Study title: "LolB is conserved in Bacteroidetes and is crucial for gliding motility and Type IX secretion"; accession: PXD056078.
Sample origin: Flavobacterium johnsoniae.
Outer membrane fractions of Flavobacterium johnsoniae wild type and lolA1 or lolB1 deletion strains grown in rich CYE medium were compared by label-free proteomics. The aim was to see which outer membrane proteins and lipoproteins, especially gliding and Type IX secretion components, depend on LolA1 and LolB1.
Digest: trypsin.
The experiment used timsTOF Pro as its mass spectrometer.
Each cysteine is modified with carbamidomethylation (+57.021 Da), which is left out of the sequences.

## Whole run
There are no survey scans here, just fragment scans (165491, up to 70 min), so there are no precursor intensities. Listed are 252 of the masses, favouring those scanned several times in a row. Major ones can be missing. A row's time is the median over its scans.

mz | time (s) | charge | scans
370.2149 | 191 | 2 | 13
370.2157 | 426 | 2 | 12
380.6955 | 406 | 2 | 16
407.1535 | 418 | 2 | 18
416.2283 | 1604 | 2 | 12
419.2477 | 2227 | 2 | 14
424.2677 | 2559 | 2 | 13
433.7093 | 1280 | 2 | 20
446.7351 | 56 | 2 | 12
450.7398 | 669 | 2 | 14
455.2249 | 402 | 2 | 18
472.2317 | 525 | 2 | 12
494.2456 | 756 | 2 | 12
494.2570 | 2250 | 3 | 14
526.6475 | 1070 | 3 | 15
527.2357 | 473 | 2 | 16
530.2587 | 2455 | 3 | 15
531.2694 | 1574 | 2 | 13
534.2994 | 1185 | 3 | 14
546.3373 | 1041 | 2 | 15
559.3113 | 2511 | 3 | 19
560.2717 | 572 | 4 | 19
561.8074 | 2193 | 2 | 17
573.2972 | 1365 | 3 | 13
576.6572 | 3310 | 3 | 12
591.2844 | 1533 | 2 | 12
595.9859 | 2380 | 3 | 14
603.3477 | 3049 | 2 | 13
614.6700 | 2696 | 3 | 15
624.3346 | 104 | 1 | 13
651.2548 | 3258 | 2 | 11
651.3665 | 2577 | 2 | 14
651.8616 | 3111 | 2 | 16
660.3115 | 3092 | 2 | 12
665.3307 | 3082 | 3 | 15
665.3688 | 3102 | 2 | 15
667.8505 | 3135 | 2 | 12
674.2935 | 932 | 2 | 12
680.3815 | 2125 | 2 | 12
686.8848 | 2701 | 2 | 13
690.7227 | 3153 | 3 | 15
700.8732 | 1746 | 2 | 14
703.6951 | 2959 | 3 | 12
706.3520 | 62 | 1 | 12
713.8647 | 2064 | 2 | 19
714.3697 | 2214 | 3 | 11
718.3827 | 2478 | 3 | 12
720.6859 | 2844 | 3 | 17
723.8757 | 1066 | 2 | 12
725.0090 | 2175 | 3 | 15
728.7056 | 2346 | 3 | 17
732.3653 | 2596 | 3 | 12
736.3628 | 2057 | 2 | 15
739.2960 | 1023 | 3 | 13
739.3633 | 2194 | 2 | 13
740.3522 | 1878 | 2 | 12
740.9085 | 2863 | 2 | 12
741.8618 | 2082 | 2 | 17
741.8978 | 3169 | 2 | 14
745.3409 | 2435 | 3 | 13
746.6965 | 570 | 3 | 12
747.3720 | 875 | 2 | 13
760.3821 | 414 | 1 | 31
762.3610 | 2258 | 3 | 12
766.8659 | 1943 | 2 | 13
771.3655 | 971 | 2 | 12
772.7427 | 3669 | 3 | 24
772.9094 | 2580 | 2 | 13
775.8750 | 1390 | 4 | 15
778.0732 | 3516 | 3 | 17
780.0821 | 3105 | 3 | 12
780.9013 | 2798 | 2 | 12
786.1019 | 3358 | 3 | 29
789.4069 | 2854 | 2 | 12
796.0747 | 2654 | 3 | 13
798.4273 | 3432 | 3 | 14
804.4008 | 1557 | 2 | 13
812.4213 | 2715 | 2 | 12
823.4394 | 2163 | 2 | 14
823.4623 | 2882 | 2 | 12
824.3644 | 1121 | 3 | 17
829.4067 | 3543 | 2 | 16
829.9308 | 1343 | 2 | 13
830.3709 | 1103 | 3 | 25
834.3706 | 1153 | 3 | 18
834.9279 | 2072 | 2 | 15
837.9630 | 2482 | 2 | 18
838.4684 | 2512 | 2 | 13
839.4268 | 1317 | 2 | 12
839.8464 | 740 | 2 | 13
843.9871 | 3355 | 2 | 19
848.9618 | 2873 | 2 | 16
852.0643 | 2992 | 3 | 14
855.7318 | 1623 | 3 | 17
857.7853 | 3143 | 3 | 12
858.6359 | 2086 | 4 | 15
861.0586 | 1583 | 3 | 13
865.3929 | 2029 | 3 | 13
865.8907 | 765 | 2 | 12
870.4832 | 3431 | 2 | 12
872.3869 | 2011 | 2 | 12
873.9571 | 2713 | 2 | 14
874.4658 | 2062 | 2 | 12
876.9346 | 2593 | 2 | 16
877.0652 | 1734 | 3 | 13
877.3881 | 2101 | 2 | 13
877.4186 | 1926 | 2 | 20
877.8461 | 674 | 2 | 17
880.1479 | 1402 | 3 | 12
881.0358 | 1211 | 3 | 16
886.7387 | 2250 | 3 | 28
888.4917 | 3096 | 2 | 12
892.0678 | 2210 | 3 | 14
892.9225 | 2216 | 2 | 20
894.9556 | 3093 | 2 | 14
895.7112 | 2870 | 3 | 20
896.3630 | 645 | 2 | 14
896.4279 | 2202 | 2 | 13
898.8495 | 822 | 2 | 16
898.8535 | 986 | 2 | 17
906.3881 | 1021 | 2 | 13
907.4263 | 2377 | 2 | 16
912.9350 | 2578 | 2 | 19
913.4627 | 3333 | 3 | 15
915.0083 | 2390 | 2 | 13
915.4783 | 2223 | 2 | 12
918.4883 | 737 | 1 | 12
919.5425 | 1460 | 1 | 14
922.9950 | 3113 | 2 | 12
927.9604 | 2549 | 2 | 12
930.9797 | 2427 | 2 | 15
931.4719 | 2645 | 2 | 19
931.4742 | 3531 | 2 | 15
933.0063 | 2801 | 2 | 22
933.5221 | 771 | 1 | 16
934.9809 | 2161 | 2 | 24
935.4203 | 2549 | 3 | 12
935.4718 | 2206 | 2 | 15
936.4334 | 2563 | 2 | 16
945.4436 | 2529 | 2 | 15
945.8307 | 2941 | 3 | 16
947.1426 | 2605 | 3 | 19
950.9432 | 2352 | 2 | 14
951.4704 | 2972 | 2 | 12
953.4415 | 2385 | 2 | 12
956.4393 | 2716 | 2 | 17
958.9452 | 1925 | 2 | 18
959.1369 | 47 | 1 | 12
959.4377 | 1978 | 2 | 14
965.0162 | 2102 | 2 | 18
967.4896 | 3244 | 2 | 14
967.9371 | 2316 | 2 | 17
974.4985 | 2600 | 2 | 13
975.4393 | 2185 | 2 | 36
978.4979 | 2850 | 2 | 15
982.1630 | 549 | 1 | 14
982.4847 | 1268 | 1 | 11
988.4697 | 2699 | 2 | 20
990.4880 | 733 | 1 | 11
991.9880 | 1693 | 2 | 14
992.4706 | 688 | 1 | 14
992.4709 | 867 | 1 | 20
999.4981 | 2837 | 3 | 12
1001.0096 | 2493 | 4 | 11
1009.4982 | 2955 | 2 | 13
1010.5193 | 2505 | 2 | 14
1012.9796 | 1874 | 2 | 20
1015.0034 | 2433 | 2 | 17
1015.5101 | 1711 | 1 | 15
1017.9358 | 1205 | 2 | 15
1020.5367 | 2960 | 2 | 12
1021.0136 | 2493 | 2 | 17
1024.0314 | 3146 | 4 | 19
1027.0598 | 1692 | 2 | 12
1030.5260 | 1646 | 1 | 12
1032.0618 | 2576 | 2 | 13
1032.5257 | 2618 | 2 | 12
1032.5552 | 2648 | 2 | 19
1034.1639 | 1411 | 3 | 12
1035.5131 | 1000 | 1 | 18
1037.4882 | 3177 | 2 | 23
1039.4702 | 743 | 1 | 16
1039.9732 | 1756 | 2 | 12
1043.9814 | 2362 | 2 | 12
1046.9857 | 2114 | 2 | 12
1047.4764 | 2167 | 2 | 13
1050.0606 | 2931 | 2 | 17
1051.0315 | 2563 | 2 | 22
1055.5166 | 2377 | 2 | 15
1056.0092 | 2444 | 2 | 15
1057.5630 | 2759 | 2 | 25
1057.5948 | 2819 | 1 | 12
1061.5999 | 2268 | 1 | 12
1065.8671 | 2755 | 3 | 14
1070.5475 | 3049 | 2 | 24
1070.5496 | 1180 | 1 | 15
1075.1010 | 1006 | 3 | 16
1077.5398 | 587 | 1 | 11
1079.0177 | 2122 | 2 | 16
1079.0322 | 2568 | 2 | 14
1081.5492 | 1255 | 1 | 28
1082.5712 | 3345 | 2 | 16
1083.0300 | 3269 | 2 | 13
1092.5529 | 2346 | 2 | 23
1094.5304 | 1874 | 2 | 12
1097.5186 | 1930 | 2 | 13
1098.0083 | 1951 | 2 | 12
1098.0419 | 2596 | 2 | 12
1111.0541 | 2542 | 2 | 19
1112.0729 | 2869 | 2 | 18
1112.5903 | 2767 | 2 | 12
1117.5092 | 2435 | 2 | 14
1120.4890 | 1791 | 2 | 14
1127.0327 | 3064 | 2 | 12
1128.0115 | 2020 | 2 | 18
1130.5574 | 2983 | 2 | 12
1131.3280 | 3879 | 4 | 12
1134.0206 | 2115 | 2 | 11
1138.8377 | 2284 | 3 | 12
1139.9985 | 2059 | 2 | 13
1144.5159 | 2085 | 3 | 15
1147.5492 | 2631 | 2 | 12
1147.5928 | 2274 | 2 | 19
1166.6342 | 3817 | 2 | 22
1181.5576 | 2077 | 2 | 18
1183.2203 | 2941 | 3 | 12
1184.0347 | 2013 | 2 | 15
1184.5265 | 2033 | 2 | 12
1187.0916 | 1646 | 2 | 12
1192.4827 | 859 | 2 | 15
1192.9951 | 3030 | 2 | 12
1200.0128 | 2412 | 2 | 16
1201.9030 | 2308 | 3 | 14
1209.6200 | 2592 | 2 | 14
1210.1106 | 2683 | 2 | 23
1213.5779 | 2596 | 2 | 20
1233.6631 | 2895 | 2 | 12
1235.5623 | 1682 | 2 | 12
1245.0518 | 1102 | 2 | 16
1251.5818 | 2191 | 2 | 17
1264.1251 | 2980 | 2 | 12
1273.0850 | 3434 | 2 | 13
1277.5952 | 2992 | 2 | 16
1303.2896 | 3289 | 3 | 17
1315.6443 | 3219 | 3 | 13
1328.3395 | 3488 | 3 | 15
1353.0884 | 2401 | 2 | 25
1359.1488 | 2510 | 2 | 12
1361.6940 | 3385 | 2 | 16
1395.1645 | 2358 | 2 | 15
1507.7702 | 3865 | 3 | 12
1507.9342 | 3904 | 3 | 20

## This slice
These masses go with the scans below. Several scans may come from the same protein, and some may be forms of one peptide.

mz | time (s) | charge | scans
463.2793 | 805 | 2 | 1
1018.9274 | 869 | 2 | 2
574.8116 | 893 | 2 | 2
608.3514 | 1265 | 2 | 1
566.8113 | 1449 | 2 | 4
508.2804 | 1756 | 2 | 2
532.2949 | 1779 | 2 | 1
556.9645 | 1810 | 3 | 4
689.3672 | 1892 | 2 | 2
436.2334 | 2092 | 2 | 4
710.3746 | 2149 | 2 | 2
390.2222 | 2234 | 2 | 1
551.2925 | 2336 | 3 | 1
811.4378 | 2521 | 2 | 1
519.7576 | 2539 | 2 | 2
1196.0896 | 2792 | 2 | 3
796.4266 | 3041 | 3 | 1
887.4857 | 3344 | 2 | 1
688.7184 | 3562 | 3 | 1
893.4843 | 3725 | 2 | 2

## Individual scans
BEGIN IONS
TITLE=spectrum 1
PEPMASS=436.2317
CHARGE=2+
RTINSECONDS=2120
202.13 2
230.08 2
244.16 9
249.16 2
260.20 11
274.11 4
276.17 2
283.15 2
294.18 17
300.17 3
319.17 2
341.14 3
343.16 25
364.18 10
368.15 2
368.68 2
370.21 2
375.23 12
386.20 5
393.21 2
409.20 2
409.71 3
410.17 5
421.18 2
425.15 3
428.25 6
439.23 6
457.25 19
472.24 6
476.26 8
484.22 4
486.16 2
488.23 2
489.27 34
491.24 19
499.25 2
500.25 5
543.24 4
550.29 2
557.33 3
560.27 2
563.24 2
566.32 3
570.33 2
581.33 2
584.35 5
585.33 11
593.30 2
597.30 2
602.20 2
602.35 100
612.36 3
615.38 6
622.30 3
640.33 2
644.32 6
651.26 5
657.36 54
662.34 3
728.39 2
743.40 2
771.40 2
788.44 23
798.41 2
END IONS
Best match: DVSLYFK
Confidence in the match: good, 95%
Not ruled out: -
Identified fragments: 294.18 (y2) | 457.25 (y3) | 560.27 (b5-H2O) | 570.33 (y4) | 640.33 (y5-NH3) | 657.36 (y5)

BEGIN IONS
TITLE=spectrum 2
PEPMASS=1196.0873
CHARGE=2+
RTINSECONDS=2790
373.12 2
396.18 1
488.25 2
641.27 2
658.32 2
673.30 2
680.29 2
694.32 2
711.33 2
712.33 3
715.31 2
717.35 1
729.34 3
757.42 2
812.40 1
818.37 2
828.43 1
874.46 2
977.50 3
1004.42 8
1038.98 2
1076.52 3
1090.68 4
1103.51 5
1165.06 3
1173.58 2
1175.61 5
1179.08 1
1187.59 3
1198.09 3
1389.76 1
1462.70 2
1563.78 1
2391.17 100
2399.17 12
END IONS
Best match: LATENEAVTFVLVDAENSPESR
Confidence in the match: good, 90%
Not ruled out: -
Identified fragments: 488.25 (y4) | 641.27 (b6-NH3) | 658.32 (y12 2+) | 711.33 (b7-H2O) | 712.33 (b7-NH3) | 729.34 (b7) | 818.37 (y7) | 1004.42 (y9) | 1076.52 (b10) | 1103.51 (y10) | 1175.61 (b11) | 1187.59 (precursor-NH3 2+) | 1462.70 (y13) | 1563.78 (y14) | 2391.17 (precursor)

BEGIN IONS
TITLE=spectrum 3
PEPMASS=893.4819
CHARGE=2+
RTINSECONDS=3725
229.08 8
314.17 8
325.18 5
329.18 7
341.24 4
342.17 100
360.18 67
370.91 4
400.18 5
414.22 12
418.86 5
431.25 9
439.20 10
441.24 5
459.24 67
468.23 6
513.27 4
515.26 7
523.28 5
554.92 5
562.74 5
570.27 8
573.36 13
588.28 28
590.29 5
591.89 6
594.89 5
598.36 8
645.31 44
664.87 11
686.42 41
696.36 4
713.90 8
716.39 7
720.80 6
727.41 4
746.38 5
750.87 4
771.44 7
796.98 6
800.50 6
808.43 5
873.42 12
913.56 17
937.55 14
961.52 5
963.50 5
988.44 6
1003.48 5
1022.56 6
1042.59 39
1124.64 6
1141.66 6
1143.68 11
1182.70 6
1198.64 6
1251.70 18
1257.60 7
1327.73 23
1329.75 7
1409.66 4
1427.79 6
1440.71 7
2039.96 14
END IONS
Best match: not identified

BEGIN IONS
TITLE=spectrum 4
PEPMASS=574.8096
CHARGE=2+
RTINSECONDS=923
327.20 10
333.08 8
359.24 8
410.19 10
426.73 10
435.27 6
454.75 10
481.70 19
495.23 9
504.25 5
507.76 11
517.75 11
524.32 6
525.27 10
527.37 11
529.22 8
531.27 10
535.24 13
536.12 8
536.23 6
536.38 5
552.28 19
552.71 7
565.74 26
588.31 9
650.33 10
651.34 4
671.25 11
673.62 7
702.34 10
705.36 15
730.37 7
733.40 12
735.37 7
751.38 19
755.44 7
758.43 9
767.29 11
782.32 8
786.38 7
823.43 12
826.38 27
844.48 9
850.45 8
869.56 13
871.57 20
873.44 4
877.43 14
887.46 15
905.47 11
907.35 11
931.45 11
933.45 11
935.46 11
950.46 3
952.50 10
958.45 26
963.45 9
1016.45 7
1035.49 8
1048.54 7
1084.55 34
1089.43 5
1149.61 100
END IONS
Best match: VVQATM(+15.99)GSIAR
Confidence in the match: good, 90%
Not ruled out: -
Identified fragments: 327.20 (b3) | 359.24 (y3) | 525.27 (y10 2+) | 650.33 (y6) | 751.38 (y7) | 933.45 (y9-NH3) | 950.46 (y9)

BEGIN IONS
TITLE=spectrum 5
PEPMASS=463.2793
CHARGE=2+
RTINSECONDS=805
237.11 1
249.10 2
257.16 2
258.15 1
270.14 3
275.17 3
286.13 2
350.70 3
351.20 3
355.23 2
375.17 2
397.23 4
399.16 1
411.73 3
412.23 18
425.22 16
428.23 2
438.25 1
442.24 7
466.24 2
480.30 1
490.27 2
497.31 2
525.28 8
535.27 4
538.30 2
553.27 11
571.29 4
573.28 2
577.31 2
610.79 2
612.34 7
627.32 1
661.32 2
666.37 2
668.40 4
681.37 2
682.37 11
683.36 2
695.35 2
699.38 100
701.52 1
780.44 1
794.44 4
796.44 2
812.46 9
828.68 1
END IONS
Best match: LISSLHQK
Confidence in the match: firm, 99%
Not ruled out: -
Identified fragments: 258.15 (y2-NH3) | 275.17 (y2) | 412.23 (y3) | 425.22 (SSLH internal) | 612.34 (y5) | 681.37 (y6-H2O) | 699.38 (y6) | 794.44 (y7-H2O) | 812.46 (y7)

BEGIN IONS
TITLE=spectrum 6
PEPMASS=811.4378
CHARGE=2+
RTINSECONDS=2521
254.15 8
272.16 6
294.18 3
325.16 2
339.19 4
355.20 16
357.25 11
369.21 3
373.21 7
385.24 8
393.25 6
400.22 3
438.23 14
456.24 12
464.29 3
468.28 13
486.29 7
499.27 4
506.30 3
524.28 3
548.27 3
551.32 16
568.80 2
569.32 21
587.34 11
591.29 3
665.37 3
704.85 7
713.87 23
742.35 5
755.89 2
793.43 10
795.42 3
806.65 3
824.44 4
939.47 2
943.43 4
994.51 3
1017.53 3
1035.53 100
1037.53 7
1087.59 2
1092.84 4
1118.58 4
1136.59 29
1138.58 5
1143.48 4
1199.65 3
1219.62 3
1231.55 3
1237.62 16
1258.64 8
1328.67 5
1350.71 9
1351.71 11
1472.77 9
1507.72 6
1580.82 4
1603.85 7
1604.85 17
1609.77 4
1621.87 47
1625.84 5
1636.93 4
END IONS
Best match: ISALTTPNSCLAVFK
Confidence in the match: firm, 99%
Not ruled out: -
Identified fragments: 254.15 (b3-H2O) | 272.16 (b3) | 294.18 (y2) | 373.21 (SALT internal) | 393.25 (y3) | 464.29 (y4) | 468.28 (b5-H2O) | 486.29 (b5) | 569.32 (b6-H2O) | 587.34 (b6) | 824.44 (y7) | 1017.53 (y9-H2O) | 1035.53 (y9) | 1118.58 (y10-H2O) | 1136.59 (y10) | 1219.62 (y11-H2O) | 1237.62 (y11) | 1328.67 (b13) | 1350.71 (y12) | 1351.71 (y12 isotope) | 1621.87 (precursor)

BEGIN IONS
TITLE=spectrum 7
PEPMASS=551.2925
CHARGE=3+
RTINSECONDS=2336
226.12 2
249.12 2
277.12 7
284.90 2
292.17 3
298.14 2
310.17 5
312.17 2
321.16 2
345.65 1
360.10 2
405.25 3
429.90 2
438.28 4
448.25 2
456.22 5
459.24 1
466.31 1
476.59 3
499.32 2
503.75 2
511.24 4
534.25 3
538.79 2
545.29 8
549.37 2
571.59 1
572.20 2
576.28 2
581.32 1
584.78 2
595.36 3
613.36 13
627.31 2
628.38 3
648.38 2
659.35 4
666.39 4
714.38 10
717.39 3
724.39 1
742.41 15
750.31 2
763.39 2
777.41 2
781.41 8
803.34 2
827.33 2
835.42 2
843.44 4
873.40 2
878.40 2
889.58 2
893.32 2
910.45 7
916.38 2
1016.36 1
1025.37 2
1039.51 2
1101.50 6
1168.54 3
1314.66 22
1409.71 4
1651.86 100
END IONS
Best match: (-17.03)-QILKFEEDDLKYK
Confidence in the match: firm, 99%
Not ruled out: -
Identified fragments: 292.17 (y2-H2O) | 310.17 (y2) | 438.28 (y3) | 466.31 (b4) | 511.24 (y8-H2O 2+) | 534.25 (KFEE internal) | 545.29 (precursor-H2O 3+) | 584.78 (y9-H2O 2+) | 595.36 (b5-H2O) | 613.36 (b5) | 648.38 (y5-H2O) | 666.39 (y5) | 714.38 (y11 2+) | 724.39 (b6-H2O) | 742.41 (b6) | 763.39 (y6-H2O) | 781.41 (y6) | 910.45 (y7) | 1039.51 (y8) | 1101.50 (b9) | 1168.54 (y9-H2O) | 1314.66 (y10) | 1409.71 (y11-H2O) | 1651.86 (precursor)

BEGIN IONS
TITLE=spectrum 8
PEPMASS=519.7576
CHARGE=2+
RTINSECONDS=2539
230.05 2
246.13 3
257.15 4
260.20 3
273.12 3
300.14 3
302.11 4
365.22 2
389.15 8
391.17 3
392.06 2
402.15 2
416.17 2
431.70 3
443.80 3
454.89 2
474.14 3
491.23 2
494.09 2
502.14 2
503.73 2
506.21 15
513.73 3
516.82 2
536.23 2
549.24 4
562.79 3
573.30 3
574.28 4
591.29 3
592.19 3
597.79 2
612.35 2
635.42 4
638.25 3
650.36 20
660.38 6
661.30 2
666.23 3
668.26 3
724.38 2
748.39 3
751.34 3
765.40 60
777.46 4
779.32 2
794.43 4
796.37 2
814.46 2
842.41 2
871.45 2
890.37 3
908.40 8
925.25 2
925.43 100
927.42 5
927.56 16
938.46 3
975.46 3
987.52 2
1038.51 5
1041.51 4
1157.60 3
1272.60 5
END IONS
Best match: LCDWFGIK
Confidence in the match: firm, 98%
Not ruled out: -
Identified fragments: 246.13 (a2) | 260.20 (y2) | 302.11 (DW internal) | 389.15 (b3) | 391.17 (WFG internal) | 650.36 (y5) | 765.40 (y6) | 779.32 (b6) | 908.40 (y7-NH3) | 925.43 (y7) | 1038.51 (precursor)

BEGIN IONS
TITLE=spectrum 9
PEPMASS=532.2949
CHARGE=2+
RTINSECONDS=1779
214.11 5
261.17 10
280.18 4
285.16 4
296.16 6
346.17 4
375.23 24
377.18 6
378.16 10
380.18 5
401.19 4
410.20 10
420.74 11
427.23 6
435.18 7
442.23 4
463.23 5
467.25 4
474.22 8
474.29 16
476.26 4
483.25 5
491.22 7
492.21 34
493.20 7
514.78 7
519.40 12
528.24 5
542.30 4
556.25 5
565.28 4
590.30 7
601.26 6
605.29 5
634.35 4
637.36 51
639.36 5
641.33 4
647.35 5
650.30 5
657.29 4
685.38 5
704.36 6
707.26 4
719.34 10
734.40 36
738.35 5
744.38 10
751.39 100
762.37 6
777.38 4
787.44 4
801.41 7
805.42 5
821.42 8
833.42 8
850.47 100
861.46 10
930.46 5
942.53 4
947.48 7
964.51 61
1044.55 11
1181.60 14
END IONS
Best match: VNVNYVDLK
Confidence in the match: firm, 99%
Not ruled out: -
Identified fragments: 296.16 (b3-NH3) | 375.23 (y3) | 377.18 (VNY internal) | 410.20 (b4-NH3) | 427.23 (b4) | 474.29 (y4) | 492.21 (NYVD internal) | 590.30 (b5) | 637.36 (y5) | 751.39 (y6) | 850.47 (y7) | 947.48 (y8-NH3) | 964.51 (y8)

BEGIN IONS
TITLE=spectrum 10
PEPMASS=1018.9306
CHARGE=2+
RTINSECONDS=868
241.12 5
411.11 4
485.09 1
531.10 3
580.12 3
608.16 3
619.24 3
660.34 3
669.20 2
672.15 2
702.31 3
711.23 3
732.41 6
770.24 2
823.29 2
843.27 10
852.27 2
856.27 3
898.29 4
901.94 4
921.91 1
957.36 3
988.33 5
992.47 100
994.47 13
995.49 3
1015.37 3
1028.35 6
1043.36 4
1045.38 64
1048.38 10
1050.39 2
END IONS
Best match: no peptide assigned

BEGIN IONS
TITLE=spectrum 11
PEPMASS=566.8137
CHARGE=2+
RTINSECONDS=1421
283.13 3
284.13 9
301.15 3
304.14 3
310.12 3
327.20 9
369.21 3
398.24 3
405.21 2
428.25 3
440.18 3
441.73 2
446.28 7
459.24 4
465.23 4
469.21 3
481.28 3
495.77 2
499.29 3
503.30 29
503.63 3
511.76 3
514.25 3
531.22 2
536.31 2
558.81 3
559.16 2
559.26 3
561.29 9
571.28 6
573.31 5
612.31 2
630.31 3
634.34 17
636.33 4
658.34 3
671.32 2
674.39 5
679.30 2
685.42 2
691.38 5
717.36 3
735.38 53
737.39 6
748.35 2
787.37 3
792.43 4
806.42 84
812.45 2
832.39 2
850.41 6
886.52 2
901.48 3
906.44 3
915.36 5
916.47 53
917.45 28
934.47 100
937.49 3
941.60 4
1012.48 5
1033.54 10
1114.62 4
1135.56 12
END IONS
Compared with scan 4, this peptide measures about 15.99 Da lighter. Recurring here: that scan's b3. Moved by the same mass: scan 4's y6 to 634.34, y7 to 735.38, y9 to 934.47.
Best match: VVQATMGSIAR
Confidence in the match: firm, 99%
Not ruled out: -
Identified fragments: 301.15 (QAT internal) | 327.20 (b3) | 398.24 (b4) | 446.28 (y4) | 481.28 (b5-H2O) | 499.29 (b5) | 503.30 (y5) | 612.31 (b6-H2O) | 634.34 (y6) | 735.38 (y7) | 806.42 (y8) | 916.47 (y9-H2O) | 917.45 (y9-NH3) | 934.47 (y9) | 1033.54 (y10)

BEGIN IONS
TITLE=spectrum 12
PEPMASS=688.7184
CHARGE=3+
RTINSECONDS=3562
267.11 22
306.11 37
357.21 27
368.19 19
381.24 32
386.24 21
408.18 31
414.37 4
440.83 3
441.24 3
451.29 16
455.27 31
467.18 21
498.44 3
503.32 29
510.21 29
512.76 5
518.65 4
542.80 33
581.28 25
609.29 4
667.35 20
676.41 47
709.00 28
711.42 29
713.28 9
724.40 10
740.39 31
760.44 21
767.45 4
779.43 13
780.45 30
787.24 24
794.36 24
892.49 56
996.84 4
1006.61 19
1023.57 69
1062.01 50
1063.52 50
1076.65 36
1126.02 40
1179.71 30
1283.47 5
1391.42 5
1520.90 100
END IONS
Best match: TESLNVATATAIILSEFKR
Confidence in the match: tentative, 60%
Not ruled out: -
Identified fragments: 503.32 (y8 2+) | 760.44 (y14 2+) | 779.43 (y6) | 1076.65 (y9)

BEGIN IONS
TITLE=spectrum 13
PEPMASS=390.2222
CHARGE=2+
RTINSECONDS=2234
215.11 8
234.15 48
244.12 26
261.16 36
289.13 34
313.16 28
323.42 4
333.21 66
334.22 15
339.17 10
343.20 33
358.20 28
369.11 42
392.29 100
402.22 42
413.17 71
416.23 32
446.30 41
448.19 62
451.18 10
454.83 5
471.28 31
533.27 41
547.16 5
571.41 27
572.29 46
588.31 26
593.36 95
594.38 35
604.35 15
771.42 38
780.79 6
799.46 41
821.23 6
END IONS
Best match: unidentified

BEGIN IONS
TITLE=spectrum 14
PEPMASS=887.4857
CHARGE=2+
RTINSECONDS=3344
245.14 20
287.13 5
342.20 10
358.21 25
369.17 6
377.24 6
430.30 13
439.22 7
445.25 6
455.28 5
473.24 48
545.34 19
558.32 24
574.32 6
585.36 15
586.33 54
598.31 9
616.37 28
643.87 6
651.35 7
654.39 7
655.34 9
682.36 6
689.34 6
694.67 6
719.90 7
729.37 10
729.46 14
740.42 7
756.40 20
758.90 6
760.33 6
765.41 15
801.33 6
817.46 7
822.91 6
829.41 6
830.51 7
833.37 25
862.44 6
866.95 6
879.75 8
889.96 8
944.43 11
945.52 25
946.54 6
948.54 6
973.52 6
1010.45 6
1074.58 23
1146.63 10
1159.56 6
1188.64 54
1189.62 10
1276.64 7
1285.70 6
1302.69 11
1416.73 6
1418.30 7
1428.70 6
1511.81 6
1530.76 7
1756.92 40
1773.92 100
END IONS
Best match: MLIDLNEDTLADLVAK
Confidence in the match: good, 90%
Not ruled out: -
Identified fragments: 358.21 (b3) | 430.30 (y4) | 455.28 (LIDL internal) | 473.24 (b4) | 545.34 (y5) | 586.33 (b5) | 616.37 (y6) | 651.35 (y12 2+) | 682.36 (b6-H2O) | 729.46 (y7) | 756.40 (y14-H2O 2+) | 765.41 (y14 2+) | 829.41 (b7) | 830.51 (y8) | 944.43 (b8) | 945.52 (y9) | 1074.58 (y10) | 1416.73 (y13) | 1511.81 (y14-H2O)

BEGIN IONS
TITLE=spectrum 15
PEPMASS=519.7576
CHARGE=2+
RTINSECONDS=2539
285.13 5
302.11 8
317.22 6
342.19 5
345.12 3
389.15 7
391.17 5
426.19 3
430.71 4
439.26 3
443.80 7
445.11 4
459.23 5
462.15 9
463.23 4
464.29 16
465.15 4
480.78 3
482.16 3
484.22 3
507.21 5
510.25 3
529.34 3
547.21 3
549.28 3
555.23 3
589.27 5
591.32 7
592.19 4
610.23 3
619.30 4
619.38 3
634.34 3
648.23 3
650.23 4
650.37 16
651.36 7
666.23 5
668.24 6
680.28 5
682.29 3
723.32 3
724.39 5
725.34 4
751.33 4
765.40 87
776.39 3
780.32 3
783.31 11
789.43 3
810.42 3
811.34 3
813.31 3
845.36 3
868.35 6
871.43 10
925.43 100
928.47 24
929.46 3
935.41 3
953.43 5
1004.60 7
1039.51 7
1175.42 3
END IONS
The same precursor as scan 8 and at about the same time. Recurring here: scan 8's b3, y5, y6 and y7.
Best match: LCDWFGIK
Confidence in the match: firm, 99%
Not ruled out: -
Identified fragments: 302.11 (DW internal) | 317.22 (y3) | 389.15 (b3) | 391.17 (WFG internal) | 462.15 (CDW internal) | 464.29 (y4) | 650.37 (y5) | 765.40 (y6) | 925.43 (y7)

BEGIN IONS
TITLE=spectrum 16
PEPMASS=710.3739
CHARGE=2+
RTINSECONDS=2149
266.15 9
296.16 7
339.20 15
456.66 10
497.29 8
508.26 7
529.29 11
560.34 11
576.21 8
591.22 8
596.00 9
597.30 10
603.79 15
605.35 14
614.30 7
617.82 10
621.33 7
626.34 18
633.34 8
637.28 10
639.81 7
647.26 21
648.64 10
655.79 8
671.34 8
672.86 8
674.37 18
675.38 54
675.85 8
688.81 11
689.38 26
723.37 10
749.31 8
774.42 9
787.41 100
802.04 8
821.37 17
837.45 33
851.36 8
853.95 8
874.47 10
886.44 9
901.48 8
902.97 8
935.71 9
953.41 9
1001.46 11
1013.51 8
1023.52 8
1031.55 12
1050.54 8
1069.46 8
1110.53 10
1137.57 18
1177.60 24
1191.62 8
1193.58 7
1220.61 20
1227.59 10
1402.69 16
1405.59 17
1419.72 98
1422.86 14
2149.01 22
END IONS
Best match: no confident match

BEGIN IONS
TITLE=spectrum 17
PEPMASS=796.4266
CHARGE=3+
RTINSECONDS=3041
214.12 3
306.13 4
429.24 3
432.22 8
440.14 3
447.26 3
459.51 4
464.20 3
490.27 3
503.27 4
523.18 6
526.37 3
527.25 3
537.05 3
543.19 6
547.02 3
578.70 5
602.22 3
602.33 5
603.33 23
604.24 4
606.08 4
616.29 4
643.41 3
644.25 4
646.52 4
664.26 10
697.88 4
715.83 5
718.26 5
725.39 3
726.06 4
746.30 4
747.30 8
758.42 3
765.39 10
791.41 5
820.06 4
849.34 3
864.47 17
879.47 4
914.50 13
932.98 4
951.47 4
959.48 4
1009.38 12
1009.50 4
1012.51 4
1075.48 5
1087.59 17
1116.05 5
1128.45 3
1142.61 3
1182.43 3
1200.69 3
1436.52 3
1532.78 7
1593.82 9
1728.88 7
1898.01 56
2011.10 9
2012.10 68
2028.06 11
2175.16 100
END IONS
Best match: NVYLAVPVHLEFDFTRPIEK
Confidence in the match: good, 90%
Not ruled out: -
Identified fragments: 214.12 (b2) | 447.26 (VYLA internal) | 490.27 (b4) | 503.27 (y8 2+) | 697.88 (y11 2+) | 725.39 (y18 3+) | 758.42 (y19 3+) | 864.47 (y14 2+) | 1087.59 (y18 2+) | 1728.88 (b15-NH3) | 1898.01 (y16) | 2011.10 (y17)

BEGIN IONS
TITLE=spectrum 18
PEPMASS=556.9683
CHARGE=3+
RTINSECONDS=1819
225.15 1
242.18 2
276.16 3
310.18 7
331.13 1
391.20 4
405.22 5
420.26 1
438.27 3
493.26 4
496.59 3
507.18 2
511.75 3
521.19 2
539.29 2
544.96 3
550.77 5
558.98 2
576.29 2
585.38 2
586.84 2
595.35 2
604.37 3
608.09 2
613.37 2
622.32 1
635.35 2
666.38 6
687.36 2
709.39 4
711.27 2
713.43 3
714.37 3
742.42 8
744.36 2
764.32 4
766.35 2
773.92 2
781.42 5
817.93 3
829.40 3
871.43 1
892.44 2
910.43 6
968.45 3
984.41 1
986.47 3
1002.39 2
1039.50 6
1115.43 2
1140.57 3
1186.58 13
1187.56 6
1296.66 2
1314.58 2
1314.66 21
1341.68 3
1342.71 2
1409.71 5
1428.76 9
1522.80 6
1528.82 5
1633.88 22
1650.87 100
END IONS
Relative to scan 7, this peptide measures about 17.03 Da heavier. The peaks in common include that scan's y2, y3, y5, y6, y8, y10 and y11 2+.
Best match: QILKFEEDDLKYK
Confidence in the match: firm, 99%
Not ruled out: -
Identified fragments: 310.18 (y2) | 391.20 (y6 2+) | 420.26 (y3-H2O) | 438.27 (y3) | 493.26 (b8-H2O 2+) | 521.19 (FEED internal) | 550.77 (b9-H2O 2+) | 613.37 (b5-NH3) | 666.38 (y5) | 714.37 (y11 2+) | 742.42 (b6-NH3) | 781.42 (y6) | 892.44 (y7-H2O) | 986.47 (b8-NH3) | 1039.50 (y8) | 1186.58 (y9) | 1296.66 (y10-H2O) | 1314.66 (y10) | 1341.68 (b11-H2O) | 1342.71 (b11-NH3) | 1409.71 (y11-H2O) | 1522.80 (b12)

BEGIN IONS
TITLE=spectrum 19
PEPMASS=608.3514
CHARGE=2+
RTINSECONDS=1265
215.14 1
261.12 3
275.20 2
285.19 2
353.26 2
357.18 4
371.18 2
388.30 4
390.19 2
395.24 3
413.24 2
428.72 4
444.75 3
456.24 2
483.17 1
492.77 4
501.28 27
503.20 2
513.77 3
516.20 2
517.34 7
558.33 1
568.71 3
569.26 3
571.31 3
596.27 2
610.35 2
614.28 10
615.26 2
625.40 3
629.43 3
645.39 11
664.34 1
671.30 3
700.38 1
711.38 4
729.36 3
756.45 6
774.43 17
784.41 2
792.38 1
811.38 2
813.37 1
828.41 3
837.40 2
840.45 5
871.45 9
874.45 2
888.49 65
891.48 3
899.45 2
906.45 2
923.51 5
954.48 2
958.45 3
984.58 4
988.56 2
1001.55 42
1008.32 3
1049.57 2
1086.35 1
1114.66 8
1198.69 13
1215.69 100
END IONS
Best match: TLINEQELKK
Confidence in the match: firm, 99%
Not ruled out: -
Identified fragments: 215.14 (b2) | 275.20 (y2) | 444.75 (y7 2+) | 492.77 (y8-NH3 2+) | 501.28 (y8 2+) | 517.34 (y4) | 571.31 (b5) | 645.39 (y5) | 774.43 (y6) | 811.38 (b7-NH3) | 828.41 (b7) | 871.45 (y7-NH3) | 888.49 (y7) | 1001.55 (y8) | 1114.66 (y9) | 1215.69 (precursor)

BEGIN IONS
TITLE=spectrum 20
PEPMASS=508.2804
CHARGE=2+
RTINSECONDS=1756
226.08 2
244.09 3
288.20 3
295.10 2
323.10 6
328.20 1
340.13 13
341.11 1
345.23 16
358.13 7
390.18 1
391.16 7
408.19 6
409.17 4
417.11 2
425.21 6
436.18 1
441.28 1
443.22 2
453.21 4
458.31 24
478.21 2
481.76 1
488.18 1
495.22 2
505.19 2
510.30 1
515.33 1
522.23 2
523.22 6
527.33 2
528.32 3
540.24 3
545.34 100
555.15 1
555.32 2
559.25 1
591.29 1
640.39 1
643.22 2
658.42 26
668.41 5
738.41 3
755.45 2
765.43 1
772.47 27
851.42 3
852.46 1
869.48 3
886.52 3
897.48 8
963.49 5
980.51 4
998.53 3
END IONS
Best match: ENNISLGLR
Confidence in the match: firm, 98%
Not ruled out: -
Identified fragments: 226.08 (b2-H2O) | 244.09 (b2) | 288.20 (y2) | 328.20 (y3-NH3) | 340.13 (b3-H2O) | 341.11 (b3-NH3) | 345.23 (y3) | 358.13 (b3) | 441.28 (y4-NH3) | 453.21 (b4-H2O) | 458.31 (y4) | 527.33 (y5-H2O) | 528.32 (y5-NH3) | 540.24 (b5-H2O) | 545.34 (y5) | 658.42 (y6) | 755.45 (y7-NH3) | 772.47 (y7) | 869.48 (y8-NH3) | 886.52 (y8)

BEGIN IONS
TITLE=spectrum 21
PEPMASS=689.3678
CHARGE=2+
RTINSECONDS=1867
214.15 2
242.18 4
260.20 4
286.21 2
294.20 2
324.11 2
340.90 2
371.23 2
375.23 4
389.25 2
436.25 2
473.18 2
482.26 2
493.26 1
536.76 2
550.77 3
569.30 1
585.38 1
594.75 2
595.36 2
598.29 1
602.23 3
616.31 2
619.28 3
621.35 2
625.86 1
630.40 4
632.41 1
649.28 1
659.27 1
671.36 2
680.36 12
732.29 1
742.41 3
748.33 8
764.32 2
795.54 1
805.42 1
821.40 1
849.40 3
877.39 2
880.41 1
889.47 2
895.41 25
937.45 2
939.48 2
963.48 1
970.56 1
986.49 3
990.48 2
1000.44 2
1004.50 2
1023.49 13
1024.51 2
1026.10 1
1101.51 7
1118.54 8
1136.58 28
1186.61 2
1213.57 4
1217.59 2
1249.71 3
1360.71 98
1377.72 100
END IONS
Compared with scan 18, this peptide measures about 291.16 Da lighter. Shifted by that mass: that scan's y5 to 375.23 (y3 here), y8 to 748.33 (y6 here), y9 to 895.41 (y7 here), y10 to 1023.49 (y8 here).
Best match: QILKFEEDDLK
Confidence in the match: firm, 99%
Not ruled out: -
Identified fragments: 214.15 (a2) | 260.20 (y2) | 375.23 (y3) | 493.26 (b8-H2O 2+) | 550.77 (b9-H2O 2+) | 616.31 (b10 2+) | 630.40 (b5) | 680.36 (precursor-H2O 2+) | 742.41 (b6-NH3) | 748.33 (y6) | 877.39 (y7-H2O) | 895.41 (y7) | 986.49 (b8-NH3) | 1023.49 (y8) | 1101.51 (b9-NH3) | 1118.54 (b9) | 1136.58 (y9) | 1377.72 (precursor)

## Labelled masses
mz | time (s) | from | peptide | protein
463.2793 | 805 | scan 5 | LISSLHQK | RNA methyltransferase, TrmH family (A0A1M5GMD2)
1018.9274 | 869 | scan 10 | no label | -
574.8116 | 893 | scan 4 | VVQATM(+15.99)GSIAR | RNA methyltransferase, TrmH family (A0A1M5GMD2)
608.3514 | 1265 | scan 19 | TLINEQELKK | RNA methyltransferase, TrmH family (A0A1M5GMD2)
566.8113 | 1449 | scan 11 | VVQATMGSIAR | RNA methyltransferase, TrmH family (A0A1M5GMD2)
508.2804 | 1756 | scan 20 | ENNISLGLR | Outer membrane protein beta-barrel domain-containing protein (A5FIZ8)
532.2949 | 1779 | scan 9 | VNVNYVDLK | RNA methyltransferase, TrmH family (A0A1M5GMD2)
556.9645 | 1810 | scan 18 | QILKFEEDDLKYK | Outer membrane protein beta-barrel domain-containing protein (A5FIZ8)
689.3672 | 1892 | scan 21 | QILKFEEDDLK | Outer membrane protein beta-barrel domain-containing protein (A5FIZ8)
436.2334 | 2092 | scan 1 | DVSLYFK | Outer membrane protein beta-barrel domain-containing protein (A5FIZ8)
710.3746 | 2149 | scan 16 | no label | -
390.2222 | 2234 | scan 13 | no label | -
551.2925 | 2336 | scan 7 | (-17.03)-QILKFEEDDLKYK | Outer membrane protein beta-barrel domain-containing protein (A5FIZ8)
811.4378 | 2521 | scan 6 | ISALTTPNSCLAVFK | RNA methyltransferase, TrmH family (A0A1M5GMD2)
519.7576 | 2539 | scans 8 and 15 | LCDWFGIK | RNA methyltransferase, TrmH family (A0A1M5GMD2)
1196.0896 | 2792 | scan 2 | LATENEAVTFVLVDAENSPESR | a variant or close relative of Thiol reductase thioredoxin (A0A1J7BR86)
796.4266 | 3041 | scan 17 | NVYLAVPVHLEFDFTRPIEK | Outer membrane protein beta-barrel domain-containing protein (A5FIZ8)
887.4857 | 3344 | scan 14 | MLIDLNEDTLADLVAK | Thiol reductase thioredoxin (A0A1J7BR86)
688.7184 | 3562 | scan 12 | TESLNVATATAIILSEFKR (uncertain) | RNA methyltransferase, TrmH family (A0A1M5GMD2), if the peptide is right
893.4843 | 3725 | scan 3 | no label | -

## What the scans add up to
- Scans 1, 7, 17, 18, 20 and 21: 5 peptides of Outer membrane protein beta-barrel domain-containing protein (Fjoh_1789, A5FIZ8). These scans cover residues 227-246, 274-286, 310-316 and 330-338 of its 342 residues.
- Scans 2 and 14: 2 peptides of Thiol reductase thioredoxin (BKM63_11660, A0A1J7BR86) or of its close relatives.
- Scans 4, 5, 6, 8, 9, 11, 15 and 19: 6 peptides of RNA methyltransferase, TrmH family (SAMN05444388_101476, A0A1M5GMD2). These scans cover residues 9-16, 62-86, 117-124 and 140-159 of its 242 residues. Scan 12 may belong here too.